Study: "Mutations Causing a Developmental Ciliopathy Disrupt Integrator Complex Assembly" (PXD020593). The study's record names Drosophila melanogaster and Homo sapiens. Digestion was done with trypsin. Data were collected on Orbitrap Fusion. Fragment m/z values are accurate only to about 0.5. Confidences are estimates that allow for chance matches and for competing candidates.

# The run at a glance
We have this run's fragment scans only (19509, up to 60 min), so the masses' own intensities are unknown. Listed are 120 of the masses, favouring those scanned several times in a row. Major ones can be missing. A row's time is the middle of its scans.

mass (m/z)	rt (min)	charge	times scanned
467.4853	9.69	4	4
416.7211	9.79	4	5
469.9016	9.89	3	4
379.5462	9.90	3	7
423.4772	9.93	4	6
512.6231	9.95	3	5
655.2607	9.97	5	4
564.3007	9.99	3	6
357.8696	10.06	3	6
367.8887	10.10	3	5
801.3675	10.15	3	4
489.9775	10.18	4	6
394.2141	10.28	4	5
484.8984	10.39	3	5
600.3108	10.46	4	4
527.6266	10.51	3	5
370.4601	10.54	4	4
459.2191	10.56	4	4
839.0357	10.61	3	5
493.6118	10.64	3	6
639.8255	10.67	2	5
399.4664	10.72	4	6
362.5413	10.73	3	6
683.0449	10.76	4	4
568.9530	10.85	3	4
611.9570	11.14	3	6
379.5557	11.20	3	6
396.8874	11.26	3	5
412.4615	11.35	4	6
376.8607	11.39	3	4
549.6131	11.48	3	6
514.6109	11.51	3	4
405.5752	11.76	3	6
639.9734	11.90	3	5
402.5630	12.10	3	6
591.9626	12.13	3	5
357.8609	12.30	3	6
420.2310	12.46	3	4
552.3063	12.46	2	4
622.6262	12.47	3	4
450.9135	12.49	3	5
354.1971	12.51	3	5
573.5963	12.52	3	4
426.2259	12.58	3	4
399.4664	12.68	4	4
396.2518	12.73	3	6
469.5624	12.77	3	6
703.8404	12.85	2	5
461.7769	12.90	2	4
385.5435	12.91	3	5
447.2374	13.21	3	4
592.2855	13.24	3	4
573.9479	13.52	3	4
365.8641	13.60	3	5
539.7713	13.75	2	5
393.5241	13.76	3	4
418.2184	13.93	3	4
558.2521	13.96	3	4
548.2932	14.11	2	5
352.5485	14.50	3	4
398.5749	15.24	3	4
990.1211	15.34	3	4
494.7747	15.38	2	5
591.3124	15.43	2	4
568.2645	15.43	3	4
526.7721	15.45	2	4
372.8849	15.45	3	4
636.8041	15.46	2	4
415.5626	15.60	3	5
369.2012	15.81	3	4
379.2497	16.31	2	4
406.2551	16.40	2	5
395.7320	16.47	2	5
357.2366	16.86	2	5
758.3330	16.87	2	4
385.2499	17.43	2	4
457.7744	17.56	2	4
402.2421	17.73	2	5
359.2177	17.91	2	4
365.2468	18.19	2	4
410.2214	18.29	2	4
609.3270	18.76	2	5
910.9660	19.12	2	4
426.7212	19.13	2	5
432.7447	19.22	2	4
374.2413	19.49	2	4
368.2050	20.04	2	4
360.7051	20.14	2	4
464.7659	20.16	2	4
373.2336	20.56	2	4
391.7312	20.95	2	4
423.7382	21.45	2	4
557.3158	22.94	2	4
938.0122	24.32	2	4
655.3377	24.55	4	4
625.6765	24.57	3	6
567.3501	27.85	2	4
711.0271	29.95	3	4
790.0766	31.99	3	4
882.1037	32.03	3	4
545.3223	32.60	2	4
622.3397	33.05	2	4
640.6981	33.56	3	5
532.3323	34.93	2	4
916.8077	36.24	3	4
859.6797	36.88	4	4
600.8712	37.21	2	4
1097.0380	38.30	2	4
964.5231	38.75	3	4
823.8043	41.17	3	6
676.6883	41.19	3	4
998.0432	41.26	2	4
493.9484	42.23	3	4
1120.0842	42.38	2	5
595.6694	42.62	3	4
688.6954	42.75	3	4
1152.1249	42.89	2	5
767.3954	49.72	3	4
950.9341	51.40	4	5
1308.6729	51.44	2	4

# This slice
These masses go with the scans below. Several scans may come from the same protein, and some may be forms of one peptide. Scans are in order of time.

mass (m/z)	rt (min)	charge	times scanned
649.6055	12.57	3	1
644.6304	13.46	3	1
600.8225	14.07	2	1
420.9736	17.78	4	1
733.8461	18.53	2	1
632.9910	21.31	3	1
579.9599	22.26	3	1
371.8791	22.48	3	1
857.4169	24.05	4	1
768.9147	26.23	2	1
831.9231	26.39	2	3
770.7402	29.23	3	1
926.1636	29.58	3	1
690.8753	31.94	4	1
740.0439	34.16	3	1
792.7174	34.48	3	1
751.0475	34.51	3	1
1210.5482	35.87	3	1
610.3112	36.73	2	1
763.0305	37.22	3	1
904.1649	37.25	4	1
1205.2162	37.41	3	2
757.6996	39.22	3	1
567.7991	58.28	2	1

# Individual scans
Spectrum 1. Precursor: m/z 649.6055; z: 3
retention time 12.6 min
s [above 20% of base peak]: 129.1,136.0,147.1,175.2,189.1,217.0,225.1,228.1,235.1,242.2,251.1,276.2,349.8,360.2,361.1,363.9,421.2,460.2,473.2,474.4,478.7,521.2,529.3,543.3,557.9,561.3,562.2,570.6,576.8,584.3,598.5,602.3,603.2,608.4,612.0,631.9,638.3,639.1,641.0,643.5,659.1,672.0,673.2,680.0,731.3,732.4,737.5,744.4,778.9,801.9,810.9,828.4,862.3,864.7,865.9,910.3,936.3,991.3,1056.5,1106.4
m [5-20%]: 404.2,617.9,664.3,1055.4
Top hit: SEKDEHDDEMEELGQR (prob. 99%)
Peak labels: {"y1": 175.2, "y3": 360.2, "y4": 473.2, "y5": 602.3, "y6": 731.3, "y7": 862.3, "y8": 991.3, "y9": 1106.4, "y11++": 680.0, "y12++": 744.4, "y13++": 801.9, "y14++": 865.9, "b2": 217.0, "b4": 460.2, "b6++": 363.9, "b7++": 421.2, "b8++": 478.7, "b9++": 543.3, "b11++": 673.2, "b12++": 737.5, "y5-H2O": 584.3, "b11-H2O++": 664.3, "a2": 189.1, "precursor-H2O+++": 643.5, "y3 isotope": 361.1, "y5 isotope": 603.2, "y6 isotope": 732.4}

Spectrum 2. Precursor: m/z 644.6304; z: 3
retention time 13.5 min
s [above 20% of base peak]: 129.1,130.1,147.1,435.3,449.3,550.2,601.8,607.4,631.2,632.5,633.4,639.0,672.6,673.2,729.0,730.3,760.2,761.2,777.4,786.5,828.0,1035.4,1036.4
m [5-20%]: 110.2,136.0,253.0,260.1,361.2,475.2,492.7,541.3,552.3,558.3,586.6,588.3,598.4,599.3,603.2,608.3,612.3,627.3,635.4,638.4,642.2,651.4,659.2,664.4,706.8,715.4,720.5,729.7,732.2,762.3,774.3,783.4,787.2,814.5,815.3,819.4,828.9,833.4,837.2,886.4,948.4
Top hit: ERSEEEHSDNMLNTIK (prob. 98%)
Peak labels: {"y1": 147.1, "y2": 260.1, "y3": 361.2, "y4": 475.2, "y5": 588.3, "y7": 833.4, "y8": 948.4, "y9": 1035.4, "y10++": 586.6, "y11++": 651.4, "y15+++": 601.8, "b5": 631.2, "b6": 760.2, "b7++": 449.3, "b8++": 492.7, "b9++": 550.2, "b10++": 607.4, "b11++": 673.2, "b13++": 786.5, "y1-H2O": 129.1, "b9-H2O++": 541.3, "b10-H2O++": 598.4, "b12-H2O++": 720.5, "b13-H2O++": 777.4, "b14-H2O++": 828.0}

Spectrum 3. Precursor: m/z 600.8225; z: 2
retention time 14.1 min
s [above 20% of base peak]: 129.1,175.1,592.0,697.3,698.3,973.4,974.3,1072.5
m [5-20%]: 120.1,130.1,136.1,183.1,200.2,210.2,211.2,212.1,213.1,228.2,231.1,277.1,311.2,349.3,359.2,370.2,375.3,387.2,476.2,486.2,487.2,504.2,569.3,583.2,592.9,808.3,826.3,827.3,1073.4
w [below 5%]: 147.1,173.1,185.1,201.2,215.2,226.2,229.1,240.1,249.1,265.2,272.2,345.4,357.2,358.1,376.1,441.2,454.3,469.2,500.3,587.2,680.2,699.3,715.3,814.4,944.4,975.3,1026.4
Top hit: KVFEPNVPDR (prob. 99%)
Peak labels: {"y1": 175.1, "y3": 387.2, "y6": 697.3, "y6++": 349.3, "y7": 826.3, "y8": 973.4, "y9": 1072.5, "b2": 228.2, "b3": 375.3, "b4": 504.2, "b6": 715.3, "b7": 814.4, "b9": 1026.4, "y3-NH3": 370.2, "y4-NH3": 469.2, "y6-NH3": 680.2, "y7-H2O": 808.3, "b2-H2O": 210.2, "b2-NH3": 211.2, "b3-H2O": 357.2, "a2": 200.2, "a4": 476.2, "precursor-H2O++": 592.0, "Imm-F": 120.1, "y7 isotope": 827.3, "y8 isotope": 974.3, "y9 isotope": 1073.4}

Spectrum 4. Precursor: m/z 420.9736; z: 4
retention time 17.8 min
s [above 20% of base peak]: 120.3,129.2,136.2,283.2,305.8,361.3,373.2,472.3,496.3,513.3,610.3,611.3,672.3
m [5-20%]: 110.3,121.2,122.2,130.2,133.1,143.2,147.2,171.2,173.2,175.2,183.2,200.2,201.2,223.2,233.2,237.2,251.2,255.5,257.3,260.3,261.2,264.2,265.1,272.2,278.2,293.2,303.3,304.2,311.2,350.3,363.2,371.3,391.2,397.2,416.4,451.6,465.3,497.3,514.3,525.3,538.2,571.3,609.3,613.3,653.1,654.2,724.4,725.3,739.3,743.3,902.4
Top hit: DQKPYFYEPPLKR (prob. 99%)
Peak labels: {"y1": 175.2, "y2": 303.3, "y3": 416.4, "y4": 513.3, "y4++": 257.3, "y5": 610.3, "y5++": 305.8, "y6": 739.3, "y7": 902.4, "y8++": 525.3, "y4-NH3": 496.3, "Imm-F": 120.3, "Imm-Y": 136.2, "y4-NH3 isotope": 497.3, "y4 isotope": 514.3, "y5 isotope": 611.3}

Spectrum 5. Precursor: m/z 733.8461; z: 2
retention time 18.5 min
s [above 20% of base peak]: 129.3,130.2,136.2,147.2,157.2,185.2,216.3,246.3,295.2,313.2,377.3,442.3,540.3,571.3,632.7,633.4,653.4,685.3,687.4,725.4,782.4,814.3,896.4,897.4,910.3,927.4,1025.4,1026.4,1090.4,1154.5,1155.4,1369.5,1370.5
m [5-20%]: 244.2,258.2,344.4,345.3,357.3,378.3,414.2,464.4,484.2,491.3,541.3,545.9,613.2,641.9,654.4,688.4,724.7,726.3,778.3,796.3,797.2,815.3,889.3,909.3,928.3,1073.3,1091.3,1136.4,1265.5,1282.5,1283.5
Top hit: PSQEENELYMVK (prob. 99%)
Peak labels: {"y1": 147.2, "y2": 246.3, "y3": 377.3, "y4": 540.3, "y5": 653.4, "y6": 782.4, "y7": 896.4, "y8": 1025.4, "y9": 1154.5, "y10": 1282.5, "y10++": 641.9, "y11": 1369.5, "b2": 185.2, "b3": 313.2, "b4": 442.3, "b5": 571.3, "b6": 685.3, "b7": 814.3, "b8": 927.4, "b9": 1090.4, "y1-H2O": 129.3, "y10-NH3": 1265.5, "b3-H2O": 295.2, "b7-H2O": 796.3, "b7-NH3": 797.2, "b8-H2O": 909.3, "b8-NH3": 910.3, "b9-NH3": 1073.3, "a2": 157.2, "a4": 414.2, "precursor-H2O++": 724.7, "Imm-Y": 136.2, "y3 isotope": 378.3, "y4 isotope": 541.3, "y5 isotope": 654.4, "b7 isotope": 815.3, "y7 isotope": 897.4, "b8 isotope": 928.3, "y8 isotope": 1026.4, "b9 isotope": 1091.3, "y9 isotope": 1155.4, "y10 isotope": 1283.5, "y11 isotope": 1370.5}

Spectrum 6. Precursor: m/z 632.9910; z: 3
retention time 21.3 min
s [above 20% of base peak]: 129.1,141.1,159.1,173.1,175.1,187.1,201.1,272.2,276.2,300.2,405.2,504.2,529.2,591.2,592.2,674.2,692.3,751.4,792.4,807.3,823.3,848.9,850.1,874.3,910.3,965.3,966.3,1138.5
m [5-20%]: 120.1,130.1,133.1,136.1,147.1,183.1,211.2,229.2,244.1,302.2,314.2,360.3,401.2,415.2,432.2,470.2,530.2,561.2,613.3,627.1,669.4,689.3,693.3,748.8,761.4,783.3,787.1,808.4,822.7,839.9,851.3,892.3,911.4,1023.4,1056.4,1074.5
Top hit: SLLSTEKDISMTSVETR (prob. 99%)
Peak labels: {"y1": 175.1, "y2": 276.2, "y3": 405.2, "y4": 504.2, "y5": 591.2, "y6": 692.3, "y7": 823.3, "y8": 910.3, "y9": 1023.4, "y10": 1138.5, "y13++": 748.8, "y14++": 792.4, "y15++": 848.9, "b2": 201.1, "b3": 314.2, "b4": 401.2, "b8": 874.3, "b10": 1074.5, "y8-H2O": 892.3, "y14-H2O++": 783.3, "y15-H2O++": 839.9, "b2-H2O": 183.1, "b6-H2O": 613.3, "a2": 173.1, "precursor-H2O+++": 627.1, "y5 isotope": 592.2, "y6 isotope": 693.3, "y8 isotope": 911.4}

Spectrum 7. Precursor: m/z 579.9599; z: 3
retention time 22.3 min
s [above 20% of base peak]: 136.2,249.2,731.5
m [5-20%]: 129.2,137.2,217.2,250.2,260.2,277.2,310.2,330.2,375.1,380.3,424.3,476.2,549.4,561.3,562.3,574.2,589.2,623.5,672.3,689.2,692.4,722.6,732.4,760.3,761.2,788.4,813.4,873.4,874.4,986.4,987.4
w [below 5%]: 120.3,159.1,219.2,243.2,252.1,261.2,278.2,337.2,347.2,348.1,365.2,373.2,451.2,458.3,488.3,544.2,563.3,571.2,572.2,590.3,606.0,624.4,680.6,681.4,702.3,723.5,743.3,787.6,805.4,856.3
Top hit: YLTDMQLLAQHNKY (prob. 99%)
Peak labels: {"y2": 310.2, "y4": 561.3, "y5": 689.2, "y6": 760.3, "y7": 873.4, "y8": 986.4, "y10++": 623.5, "y12++": 731.5, "b2": 277.2, "b10++": 589.2, "y4-NH3": 544.2, "b4-NH3": 476.2, "a2": 249.2, "Imm-Y": 136.2, "y6 isotope": 761.2, "y7 isotope": 874.4, "y8 isotope": 987.4}

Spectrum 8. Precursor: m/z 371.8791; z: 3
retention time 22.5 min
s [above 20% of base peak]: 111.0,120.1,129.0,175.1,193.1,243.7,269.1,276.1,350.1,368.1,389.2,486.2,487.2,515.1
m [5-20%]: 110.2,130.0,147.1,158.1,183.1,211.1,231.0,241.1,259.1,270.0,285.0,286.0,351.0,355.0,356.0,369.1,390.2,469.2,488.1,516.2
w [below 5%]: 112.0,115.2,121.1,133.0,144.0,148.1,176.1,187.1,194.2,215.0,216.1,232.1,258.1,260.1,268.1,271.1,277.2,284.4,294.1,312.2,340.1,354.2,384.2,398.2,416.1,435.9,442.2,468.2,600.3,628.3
Top hit: HMVFLPLTR (prob. 99%)
Peak labels: {"y1": 175.1, "y2": 276.1, "y3": 389.2, "y4": 486.2, "y4++": 243.7, "b2": 269.1, "b3": 368.1, "b4": 515.1, "b5": 628.3, "y2-NH3": 259.1, "y4-NH3": 469.2, "b3-H2O": 350.1, "a2": 241.1, "a3": 340.1, "Imm-F": 120.1, "b3-H2O isotope": 351.0, "b3 isotope": 369.1, "y3 isotope": 390.2, "y4 isotope": 487.2, "b4 isotope": 516.2}

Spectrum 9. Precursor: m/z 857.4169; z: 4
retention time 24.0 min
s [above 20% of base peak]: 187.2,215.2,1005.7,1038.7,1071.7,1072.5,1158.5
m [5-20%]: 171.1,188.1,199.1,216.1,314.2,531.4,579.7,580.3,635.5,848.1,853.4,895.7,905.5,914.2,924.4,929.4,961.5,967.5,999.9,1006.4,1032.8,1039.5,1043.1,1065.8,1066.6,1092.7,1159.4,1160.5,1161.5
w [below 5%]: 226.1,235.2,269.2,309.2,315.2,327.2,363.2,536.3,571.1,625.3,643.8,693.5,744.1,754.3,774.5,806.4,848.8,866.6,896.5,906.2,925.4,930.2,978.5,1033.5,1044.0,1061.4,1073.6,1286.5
Top hit: TIVVDNTSFEHVEEDPQTVQPHAVEYVTSR (prob. 99%)
Peak labels: {"y3": 363.2, "y6": 754.3, "y7": 853.4, "y8": 924.4, "y9": 1061.4, "y10": 1158.5, "y10++": 579.7, "y11": 1286.5, "y11++": 643.8, "y12++": 693.5, "y16++": 914.2, "y17++": 978.5, "y18++": 1043.1, "y19++": 1092.7, "y25+++": 967.5, "y26+++": 1005.7, "y27+++": 1038.7, "b2": 215.2, "b3": 314.2, "a2": 187.2, "y28-H2O+++ or y28-NH3+++": 1065.8, "y8 isotope": 925.4, "y10 isotope": 1159.4}

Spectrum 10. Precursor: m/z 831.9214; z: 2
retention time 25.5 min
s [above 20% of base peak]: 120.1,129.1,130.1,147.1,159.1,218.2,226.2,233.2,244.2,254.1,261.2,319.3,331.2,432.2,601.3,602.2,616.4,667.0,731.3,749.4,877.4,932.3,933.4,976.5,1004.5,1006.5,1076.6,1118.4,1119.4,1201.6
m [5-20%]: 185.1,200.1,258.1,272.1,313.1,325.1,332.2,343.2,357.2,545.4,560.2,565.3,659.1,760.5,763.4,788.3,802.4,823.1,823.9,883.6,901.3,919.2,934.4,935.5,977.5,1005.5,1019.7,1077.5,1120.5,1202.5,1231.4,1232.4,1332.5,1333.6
Top hit: KSDPC(+57.02)AAMAWIITAK (prob. 99%)
Peak labels: {"y1": 147.1, "y2": 218.2, "y3": 319.3, "y4": 432.2, "y5": 545.4, "y6": 731.3, "y7": 802.4, "y8": 933.4, "y9": 1004.5, "y12": 1332.5, "y12++": 667.0, "b3": 331.2, "b6": 659.1, "b9": 932.3, "b10": 1118.4, "b11": 1231.4, "b11++": 616.4, "y1-H2O": 129.1, "y2-H2O": 200.1, "b3-H2O": 313.1, "a5": 560.2, "precursor-H2O++": 823.1, "Imm-W": 159.1, "y8 isotope": 934.4, "y9 isotope": 1005.5, "b11 isotope": 1232.4, "y12 isotope": 1333.6}

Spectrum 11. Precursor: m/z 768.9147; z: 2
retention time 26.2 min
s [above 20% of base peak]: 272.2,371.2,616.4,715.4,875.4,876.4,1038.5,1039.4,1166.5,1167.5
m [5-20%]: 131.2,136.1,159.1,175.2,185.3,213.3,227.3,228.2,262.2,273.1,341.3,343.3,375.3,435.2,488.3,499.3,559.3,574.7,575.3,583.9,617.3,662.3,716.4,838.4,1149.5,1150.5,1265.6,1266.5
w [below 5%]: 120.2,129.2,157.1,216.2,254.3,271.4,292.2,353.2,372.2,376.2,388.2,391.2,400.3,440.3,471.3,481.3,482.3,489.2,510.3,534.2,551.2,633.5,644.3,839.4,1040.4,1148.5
Top hit: SALVQYC(+57.02)VGAIISR (prob. 99%)
Peak labels: {"y1": 175.2, "y2": 262.2, "y3": 375.3, "y4": 488.3, "y5": 559.3, "y6": 616.4, "y7": 715.4, "y8": 875.4, "y9": 1038.5, "y10": 1166.5, "y10++": 583.9, "y11": 1265.6, "y11++": 633.5, "b2": 159.1, "b3": 272.2, "b4": 371.2, "b5": 499.3, "b6": 662.3, "y1-H2O": 157.1, "y10-H2O": 1148.5, "y10-NH3": 1149.5, "y10-H2O++": 574.7, "b3-H2O": 254.3, "b4-H2O": 353.2, "b5-H2O": 481.3, "b6-H2O": 644.3, "a4": 343.3, "Imm-Y": 136.1, "b4 isotope": 372.2, "y3 isotope": 376.2, "y4 isotope": 489.2, "y6 isotope": 617.3, "y7 isotope": 716.4, "y8 isotope": 876.4, "y9 isotope": 1039.4, "y10-NH3 isotope": 1150.5, "y10 isotope": 1167.5, "y11 isotope": 1266.5}

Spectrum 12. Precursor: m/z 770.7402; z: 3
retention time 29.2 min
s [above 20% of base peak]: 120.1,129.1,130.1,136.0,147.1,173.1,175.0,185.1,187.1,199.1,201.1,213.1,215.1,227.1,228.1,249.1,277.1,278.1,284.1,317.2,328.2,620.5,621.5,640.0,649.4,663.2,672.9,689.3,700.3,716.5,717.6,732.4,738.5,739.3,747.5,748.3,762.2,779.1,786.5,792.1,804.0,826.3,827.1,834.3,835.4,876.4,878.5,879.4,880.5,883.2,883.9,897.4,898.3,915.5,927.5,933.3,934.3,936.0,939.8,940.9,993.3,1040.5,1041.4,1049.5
Top hit: VLLNNSLNNAQTMAHQLMGLK (prob. 99%)
Peak labels: {"y1": 147.1, "y3": 317.2, "y6": 689.3, "y7": 826.3, "y8": 897.4, "y14++": 779.1, "y15++": 835.4, "y17++": 936.0, "y18++": 993.3, "y19++": 1049.5, "b2": 213.1, "y1-H2O": 129.1, "y19-H2O++": 1040.5, "a2": 185.1, "y16++ or y8-H2O": 879.4}

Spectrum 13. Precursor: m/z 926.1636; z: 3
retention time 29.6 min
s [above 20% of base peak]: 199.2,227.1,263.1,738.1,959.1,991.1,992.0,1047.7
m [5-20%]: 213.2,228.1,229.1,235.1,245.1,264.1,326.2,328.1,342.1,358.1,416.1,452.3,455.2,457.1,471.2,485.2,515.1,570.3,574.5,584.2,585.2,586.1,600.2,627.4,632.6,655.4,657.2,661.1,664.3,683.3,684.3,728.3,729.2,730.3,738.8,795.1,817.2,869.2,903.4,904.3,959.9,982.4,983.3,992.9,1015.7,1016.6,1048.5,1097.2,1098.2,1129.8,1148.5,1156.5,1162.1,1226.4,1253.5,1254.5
Top hit: ILVEEVLPM(+15.99)IQNKPPELSPNLAC(+57.02)R (prob. 99%)
Peak labels: {"y6": 730.3, "y7": 817.2, "y10": 1156.5, "y11": 1253.5, "y11++": 627.4, "y15++": 869.2, "y17++": 991.1, "y17+++": 661.1, "y18++": 1047.7, "y19++": 1097.2, "y20++": 1162.1, "y21++": 1226.4, "b2": 227.1, "b3": 326.2, "b4": 455.2, "b5": 584.2, "b6": 683.3, "b6++": 342.1, "b20++": 1129.8, "a2": 199.2, "b5 isotope": 585.2, "b6 isotope": 684.3, "y11 isotope": 1254.5}

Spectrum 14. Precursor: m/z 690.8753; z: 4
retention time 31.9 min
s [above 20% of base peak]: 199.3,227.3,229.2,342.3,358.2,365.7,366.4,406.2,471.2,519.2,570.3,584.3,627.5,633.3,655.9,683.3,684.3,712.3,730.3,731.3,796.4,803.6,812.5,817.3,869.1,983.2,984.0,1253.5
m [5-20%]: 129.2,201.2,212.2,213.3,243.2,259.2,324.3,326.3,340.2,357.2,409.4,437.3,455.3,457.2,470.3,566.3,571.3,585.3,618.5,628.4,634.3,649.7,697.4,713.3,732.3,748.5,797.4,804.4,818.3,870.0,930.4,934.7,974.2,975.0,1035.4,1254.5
Against scan 13, this peptide measures about 16.00 Da lighter. Shared peaks include scan 13's b4, b5, b6, y6, y7, y11, y11++ and y15++. Shifted by that mass, divided by the ion's charge: that scan's y17++ to 983.2, y17+++ to 655.9.
Top hit: ILVEEVLPMIQNKPPELSPNLAC(+57.02)R (prob. 99%)
Peak labels: {"y3": 406.2, "y4": 519.2, "y5": 633.3, "y6": 730.3, "y6++": 365.7, "y7": 817.3, "y7++": 409.4, "y8": 930.4, "y11": 1253.5, "y11++": 627.5, "y13++": 748.5, "y15++": 869.1, "y16++": 934.7, "y17++": 983.2, "y17+++": 655.9, "b2": 227.3, "b3": 326.3, "b4": 455.3, "b5": 584.3, "b6": 683.3, "b7": 796.4, "y6-H2O": 712.3, "b4-H2O": 437.3, "b5-H2O": 566.3, "y14++ or y21+++": 812.5, "b5 isotope": 585.3, "y5 isotope": 634.3, "b6 isotope": 684.3, "y6 isotope": 731.3, "b7 isotope": 797.4, "y7 isotope": 818.3, "y11 isotope": 1254.5}

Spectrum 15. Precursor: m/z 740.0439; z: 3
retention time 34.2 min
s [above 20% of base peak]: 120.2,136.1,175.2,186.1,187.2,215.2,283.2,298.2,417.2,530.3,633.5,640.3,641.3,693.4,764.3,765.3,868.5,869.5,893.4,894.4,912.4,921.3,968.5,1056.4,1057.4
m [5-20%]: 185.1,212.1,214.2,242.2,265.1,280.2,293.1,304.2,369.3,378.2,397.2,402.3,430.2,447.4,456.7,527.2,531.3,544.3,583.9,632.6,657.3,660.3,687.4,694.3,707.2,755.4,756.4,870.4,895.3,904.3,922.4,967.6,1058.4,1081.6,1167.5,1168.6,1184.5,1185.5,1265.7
Top hit: TLYPNAFNLQYEAYLLER (prob. 99%)
Peak labels: {"y1": 175.2, "y2": 304.2, "y3": 417.2, "y4": 530.3, "y5": 693.4, "y6": 764.3, "y7": 893.4, "y8": 1056.4, "y9": 1184.5, "b2": 215.2, "b3": 378.2, "b6": 660.3, "y9-H2O++": 583.9, "a2": 187.2, "b8 or y15++": 921.3, "Imm-F": 120.2, "Imm-Y": 136.1, "y4 isotope": 531.3, "y5 isotope": 694.3, "y6 isotope": 765.3, "y7 isotope": 894.4, "y8 isotope": 1057.4, "y9 isotope": 1185.5}

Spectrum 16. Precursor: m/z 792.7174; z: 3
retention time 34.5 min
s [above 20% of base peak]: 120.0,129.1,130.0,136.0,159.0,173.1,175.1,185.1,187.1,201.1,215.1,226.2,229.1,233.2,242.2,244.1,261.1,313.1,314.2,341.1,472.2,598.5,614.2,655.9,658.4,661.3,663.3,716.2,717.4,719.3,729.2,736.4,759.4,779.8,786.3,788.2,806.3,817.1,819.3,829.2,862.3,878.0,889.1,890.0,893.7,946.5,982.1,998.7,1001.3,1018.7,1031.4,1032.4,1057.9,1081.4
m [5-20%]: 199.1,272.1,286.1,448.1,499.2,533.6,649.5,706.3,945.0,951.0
Top hit: TLGNMDLALMHFSWATDLDPK (prob. 90%)
Peak labels: {"y2": 244.1, "y4": 472.2, "y7": 759.4, "y19++": 1081.4, "b2": 215.1, "b3": 272.1, "b13++": 716.2, "y1-H2O": 129.1, "y2-H2O": 226.2, "y3-H2O": 341.1, "b5-H2O": 499.2, "b6-H2O": 614.2, "b19-H2O++": 1057.9, "a2": 187.1, "Imm-F": 120.0, "Imm-W": 159.0}

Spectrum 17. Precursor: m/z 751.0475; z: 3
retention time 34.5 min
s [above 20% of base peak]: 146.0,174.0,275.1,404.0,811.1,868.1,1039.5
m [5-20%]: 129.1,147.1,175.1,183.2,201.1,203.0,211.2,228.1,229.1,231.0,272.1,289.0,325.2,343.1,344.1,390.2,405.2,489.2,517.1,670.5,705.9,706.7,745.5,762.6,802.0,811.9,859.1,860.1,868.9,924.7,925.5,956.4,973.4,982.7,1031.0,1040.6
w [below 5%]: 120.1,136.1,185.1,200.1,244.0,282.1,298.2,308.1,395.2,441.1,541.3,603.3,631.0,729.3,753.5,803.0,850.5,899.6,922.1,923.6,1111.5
Top hit: (+42.01)-MDDLNPLAGTAHLLEEVDKK (prob. 99%)
Peak labels: {"y2": 275.1, "y3": 390.2, "y12++": 670.5, "y13++": 705.9, "y14++": 762.6, "y15++": 811.1, "y16++": 868.1, "y17++": 924.7, "y19++": 1039.5, "b1": 174.0, "b2": 289.0, "b3": 404.0, "b4": 517.1, "y1-H2O": 129.1, "y6-H2O": 729.3, "y8-NH3": 956.4, "y15-H2O++": 802.0, "y16-H2O++": 859.1, "a1": 146.0, "y19-NH3++ or y19-H2O++": 1031.0, "b3 isotope": 405.2}

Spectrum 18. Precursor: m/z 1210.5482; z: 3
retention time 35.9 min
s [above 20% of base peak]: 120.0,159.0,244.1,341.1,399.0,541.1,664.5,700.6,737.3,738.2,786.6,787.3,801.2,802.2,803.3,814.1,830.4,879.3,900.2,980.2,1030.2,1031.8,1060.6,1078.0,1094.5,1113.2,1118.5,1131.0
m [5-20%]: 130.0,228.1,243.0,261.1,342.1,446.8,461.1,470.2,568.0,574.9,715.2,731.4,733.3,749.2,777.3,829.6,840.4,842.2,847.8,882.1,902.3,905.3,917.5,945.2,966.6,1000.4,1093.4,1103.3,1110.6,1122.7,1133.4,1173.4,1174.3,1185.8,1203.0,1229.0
Top hit: IEDADVTHVLVEGFMEWSPEGDGSEVPSM(+15.99)EPPK (prob. 90%)
Peak labels: {"y2": 244.1, "y3": 341.1, "y4": 470.2, "y7": 801.2, "y8": 900.2, "y11": 1173.4, "y15++": 786.6, "y16++": 829.6, "b2": 243.0, "b9": 980.2, "b10": 1093.4, "b18++": 1030.2, "b22++": 1229.0, "y1-NH3": 130.0, "Imm-F": 120.0, "Imm-W": 159.0, "y7 isotope": 802.2}

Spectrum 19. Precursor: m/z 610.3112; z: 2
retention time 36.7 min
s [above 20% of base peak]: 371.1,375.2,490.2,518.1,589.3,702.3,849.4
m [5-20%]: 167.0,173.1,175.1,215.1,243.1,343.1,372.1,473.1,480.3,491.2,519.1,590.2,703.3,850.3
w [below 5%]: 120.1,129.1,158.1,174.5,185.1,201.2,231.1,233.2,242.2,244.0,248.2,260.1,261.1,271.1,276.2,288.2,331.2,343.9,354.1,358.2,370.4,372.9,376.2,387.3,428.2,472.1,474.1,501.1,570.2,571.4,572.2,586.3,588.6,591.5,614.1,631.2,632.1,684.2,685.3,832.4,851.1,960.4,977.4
Top hit: (-17.03)-QMQFLVDSIR (prob. 99%)
Peak labels: {"y1": 175.1, "y2": 288.2, "y3": 375.2, "y4": 490.2, "y5": 589.3, "y6": 702.3, "y7": 849.4, "b2": 243.1, "b3": 371.1, "b4": 518.1, "b5": 631.2, "y4-NH3": 473.1, "y5-H2O": 571.4, "y8-NH3": 960.4, "y8-H2O++": 480.3, "a2": 215.1, "a3": 343.1, "Imm-F": 120.1, "b3 isotope": 372.1, "y3 isotope": 376.2, "y4-NH3 isotope": 474.1, "y4 isotope": 491.2, "b4 isotope": 519.1, "y5 isotope": 590.2, "b5 isotope": 632.1, "y6 isotope": 703.3, "y7 isotope": 850.3}

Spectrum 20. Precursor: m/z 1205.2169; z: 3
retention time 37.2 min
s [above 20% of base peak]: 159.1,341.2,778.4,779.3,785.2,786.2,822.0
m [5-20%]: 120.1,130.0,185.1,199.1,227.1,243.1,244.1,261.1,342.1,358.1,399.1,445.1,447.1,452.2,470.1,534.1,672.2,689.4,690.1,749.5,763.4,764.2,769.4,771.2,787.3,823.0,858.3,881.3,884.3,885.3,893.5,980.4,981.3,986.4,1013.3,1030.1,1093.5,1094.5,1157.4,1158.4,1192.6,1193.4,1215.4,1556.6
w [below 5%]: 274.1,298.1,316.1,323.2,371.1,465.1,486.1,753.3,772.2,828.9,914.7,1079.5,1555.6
Relative to scan 18, the neutral mass is about 15.99 Da lighter. Recurring here: that scan's b2, b9, b10, b18++, y2, y3 and y4. Shifted by that mass, divided by the ion's charge: scan 18's y7 to 785.2, y8 to 884.3, y11 to 1157.4, y15++ to 778.4, y16++ to 822.0.
Top hit: IEDADVTHVLVEGFMEWSPEGDGSEVPSMEPPK (prob. 99%)
Peak labels: {"y2": 244.1, "y3": 341.2, "y4": 470.1, "y7": 785.2, "y8": 884.3, "y9": 1013.3, "y11": 1157.4, "y15": 1555.6, "y15++": 778.4, "y16++": 822.0, "y17++": 914.7, "b2": 243.1, "b3": 358.1, "b8": 881.3, "b9": 980.4, "b10": 1093.5, "b11": 1192.6, "b14++": 763.4, "b15++": 828.9, "b16++": 893.5, "b17++": 986.4, "b18++": 1030.1, "y1-NH3": 130.0, "y2-NH3": 227.1, "y3-H2O": 323.2, "y4-H2O": 452.2, "Imm-F": 120.1, "Imm-W": 159.1, "y7 isotope": 786.2, "b9 isotope": 981.3, "b10 isotope": 1094.5, "y11 isotope": 1158.4, "b11 isotope": 1193.4, "y15 isotope": 1556.6}

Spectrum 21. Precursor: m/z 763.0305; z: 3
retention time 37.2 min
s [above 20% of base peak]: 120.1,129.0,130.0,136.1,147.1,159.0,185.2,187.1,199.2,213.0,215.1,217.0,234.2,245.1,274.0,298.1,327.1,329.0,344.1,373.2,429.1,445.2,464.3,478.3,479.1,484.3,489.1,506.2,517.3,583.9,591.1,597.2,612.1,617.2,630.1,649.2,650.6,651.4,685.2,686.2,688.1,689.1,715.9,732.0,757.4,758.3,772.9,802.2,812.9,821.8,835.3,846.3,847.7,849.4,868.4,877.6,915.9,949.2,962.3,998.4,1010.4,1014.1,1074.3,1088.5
Top hit: VLMIC(+57.02)GQM(+15.99)MGWEPFLPFSK (prob. 55%); VLMIC(+57.02)GQMM(+15.99)GWEPFLPFSK (prob. 45%)
The site of the modification is ambiguous.
Peak labels (first sequence): {"y1": 147.1, "y2": 234.2, "y4": 478.3, "y5": 591.1, "y7": 835.3, "y15++": 915.9, "b2": 213.0, "b3": 344.1, "b5": 617.2, "b7": 802.2, "b8": 949.2, "y1-H2O": 129.0, "a2": 185.2, "Imm-F": 120.1, "Imm-W": 159.0, "y4 isotope": 479.1}

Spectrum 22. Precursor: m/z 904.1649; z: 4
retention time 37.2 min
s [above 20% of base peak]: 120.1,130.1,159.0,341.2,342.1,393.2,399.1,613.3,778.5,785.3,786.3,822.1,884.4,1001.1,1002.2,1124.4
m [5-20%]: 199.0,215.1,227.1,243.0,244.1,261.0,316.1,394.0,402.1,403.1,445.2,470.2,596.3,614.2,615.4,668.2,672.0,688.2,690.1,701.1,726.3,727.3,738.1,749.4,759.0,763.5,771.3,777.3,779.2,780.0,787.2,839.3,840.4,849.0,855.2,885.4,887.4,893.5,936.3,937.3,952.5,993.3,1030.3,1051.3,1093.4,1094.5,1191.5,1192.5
Same neutral mass as scan 20, at another charge and at about the same time. Shared peaks include scan 20's b16++, y2, y3, y4, y7, y8, y15++ and y16++.
Top hit: IEDADVTHVLVEGFMEWSPEGDGSEVPSMEPPK (prob. 90%)
Peak labels: {"y2": 244.1, "y3": 341.2, "y4": 470.2, "y6": 688.2, "y7": 785.3, "y7++": 393.2, "y8": 884.4, "y15++": 778.5, "y16++": 822.1, "b2": 243.0, "b13++": 690.1, "b14++": 763.5, "b16++": 893.5, "y1-NH3": 130.1, "y2-NH3": 227.1, "b7-H2O": 726.3, "a2": 215.1, "a9": 952.5, "Imm-F": 120.1, "Imm-W": 159.0, "y7 isotope": 786.3, "y8 isotope": 885.4}

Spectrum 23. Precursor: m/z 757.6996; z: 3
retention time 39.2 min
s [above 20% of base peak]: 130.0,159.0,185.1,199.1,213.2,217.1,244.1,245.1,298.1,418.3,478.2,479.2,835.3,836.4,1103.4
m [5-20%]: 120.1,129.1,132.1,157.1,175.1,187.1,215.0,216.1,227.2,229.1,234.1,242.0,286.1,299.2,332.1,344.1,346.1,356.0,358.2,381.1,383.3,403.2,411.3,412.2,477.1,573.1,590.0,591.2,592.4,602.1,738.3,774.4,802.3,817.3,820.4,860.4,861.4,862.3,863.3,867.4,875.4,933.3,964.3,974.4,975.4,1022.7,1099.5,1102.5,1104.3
Top hit: VLMIC(+57.02)GQMMGWEPFLPFSK (prob. 99%)
Peak labels: {"y2": 234.1, "y3": 381.1, "y4": 478.2, "y5": 591.2, "y6": 738.3, "y7": 835.3, "y7++": 418.3, "b2": 213.2, "b3": 344.1, "b4++": 229.1, "b7": 802.3, "b8": 933.3, "y1-H2O": 129.1, "y1-NH3": 130.0, "y2-H2O": 216.1, "y2-NH3": 217.1, "y7-H2O": 817.3, "b10-H2O": 1103.4, "a2": 185.1, "a7": 774.4, "y8 or y16++": 964.3, "Imm-F": 120.1, "Imm-W": 159.0, "y4 isotope": 479.2, "y7 isotope": 836.4, "b10-H2O isotope": 1104.3}

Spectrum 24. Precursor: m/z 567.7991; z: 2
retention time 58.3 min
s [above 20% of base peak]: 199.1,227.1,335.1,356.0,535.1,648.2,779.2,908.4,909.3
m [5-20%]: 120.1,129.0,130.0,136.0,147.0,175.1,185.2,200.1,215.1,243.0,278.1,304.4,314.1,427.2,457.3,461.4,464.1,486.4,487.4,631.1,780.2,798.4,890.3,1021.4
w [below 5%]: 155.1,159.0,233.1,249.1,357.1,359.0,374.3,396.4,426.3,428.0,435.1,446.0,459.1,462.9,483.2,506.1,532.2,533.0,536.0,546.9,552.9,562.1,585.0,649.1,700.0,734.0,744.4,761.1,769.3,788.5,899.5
Top hit: LLEMLAEGMK (prob. 99%)
Peak labels: {"y1": 147.0, "y2": 278.1, "y3": 335.1, "y4": 464.1, "y5": 535.1, "y6": 648.2, "y7": 779.2, "y8": 908.4, "y9": 1021.4, "b2": 227.1, "b3": 356.0, "y1-H2O": 129.0, "y8-H2O": 890.3, "a2": 199.1, "a4": 459.1, "b3 isotope": 357.1, "y5 isotope": 536.0, "y6 isotope": 649.1, "y7 isotope": 780.2, "y8 isotope": 909.3}

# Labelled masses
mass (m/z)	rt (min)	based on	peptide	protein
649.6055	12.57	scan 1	SEKDEHDDEMEELGQR	prod
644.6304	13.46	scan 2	ERSEEEHSDNMLNTIK	Adf1
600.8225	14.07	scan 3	KVFEPNVPDR	IntS10
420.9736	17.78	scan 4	DQKPYFYEPPLKR	Adf1
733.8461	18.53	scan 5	PSQEENELYMVK	IntS10
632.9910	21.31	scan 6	SLLSTEKDISMTSVETR	prod
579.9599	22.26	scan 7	YLTDMQLLAQHNKY	Adf1
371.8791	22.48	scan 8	HMVFLPLTR	IntS10
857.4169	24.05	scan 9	TIVVDNTSFEHVEEDPQTVQPHAVEYVTSR	prod
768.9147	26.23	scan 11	SALVQYC(+57.02)VGAIISR	IntS10
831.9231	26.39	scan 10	KSDPC(+57.02)AAMAWIITAK	IntS10
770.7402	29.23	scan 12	VLLNNSLNNAQTMAHQLMGLK	Cdc27
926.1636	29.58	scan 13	ILVEEVLPM(+15.99)IQNKPPELSPNLAC(+57.02)R	IntS10
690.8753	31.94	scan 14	ILVEEVLPMIQNKPPELSPNLAC(+57.02)R	IntS10
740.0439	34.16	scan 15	TLYPNAFNLQYEAYLLER	IntS10
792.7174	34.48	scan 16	TLGNMDLALMHFSWATDLDPK	Cdc27
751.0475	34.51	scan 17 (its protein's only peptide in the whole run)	(+42.01)-MDDLNPLAGTAHLLEEVDKK	U6 snRNA-associated Sm-like protein LSm1 (Q4V6R8) (rests on one peptide)
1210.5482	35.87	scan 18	IEDADVTHVLVEGFMEWSPEGDGSEVPSM(+15.99)EPPK	IntS10
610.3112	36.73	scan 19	(-17.03)-QMQFLVDSIR	Adf1
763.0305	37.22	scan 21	VLMIC(+57.02)GQM(+15.99)MGWEPFLPFSK (site uncertain)	IntS10
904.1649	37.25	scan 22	IEDADVTHVLVEGFMEWSPEGDGSEVPSMEPPK	IntS10
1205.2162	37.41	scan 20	IEDADVTHVLVEGFMEWSPEGDGSEVPSMEPPK	IntS10
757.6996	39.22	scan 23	VLMIC(+57.02)GQMMGWEPFLPFSK	IntS10
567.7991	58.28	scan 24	LLEMLAEGMK	IntS10

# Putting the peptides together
- Scans 1, 6 and 9: 3 peptides of Regulatory protein zeste (prod, Q7JNE1, Drosophila melanogaster). These scans cover residues 87-103, 124-139 and 201-230 of its 346 residues.
- Scans 2, 4, 7 and 19: 4 peptides of Transcription factor Adf-1 (Adf1, P05552, Drosophila melanogaster). These scans cover residues 95-104, 178-206 and 249-262 of its 262 residues.
- Scans 3, 5, 8, 10, 11, 13, 14, 15, 18, 20, 21, 22, 23 and 24: 10 peptides of Integrator complex subunit 10 (IntS10, Q9VZM7, Drosophila melanogaster). These scans cover residues 2-13, 20-52, 153-162, 171-194, 223-241, 289-321, 447-469 and 473-482 of its 631 residues.
- Scans 12 and 16: 2 peptides of Cell division cycle protein 27 homolog (Cdc27, Q9VS37, Drosophila melanogaster). These scans cover residues 512-532 and 827-847 of its 900 residues.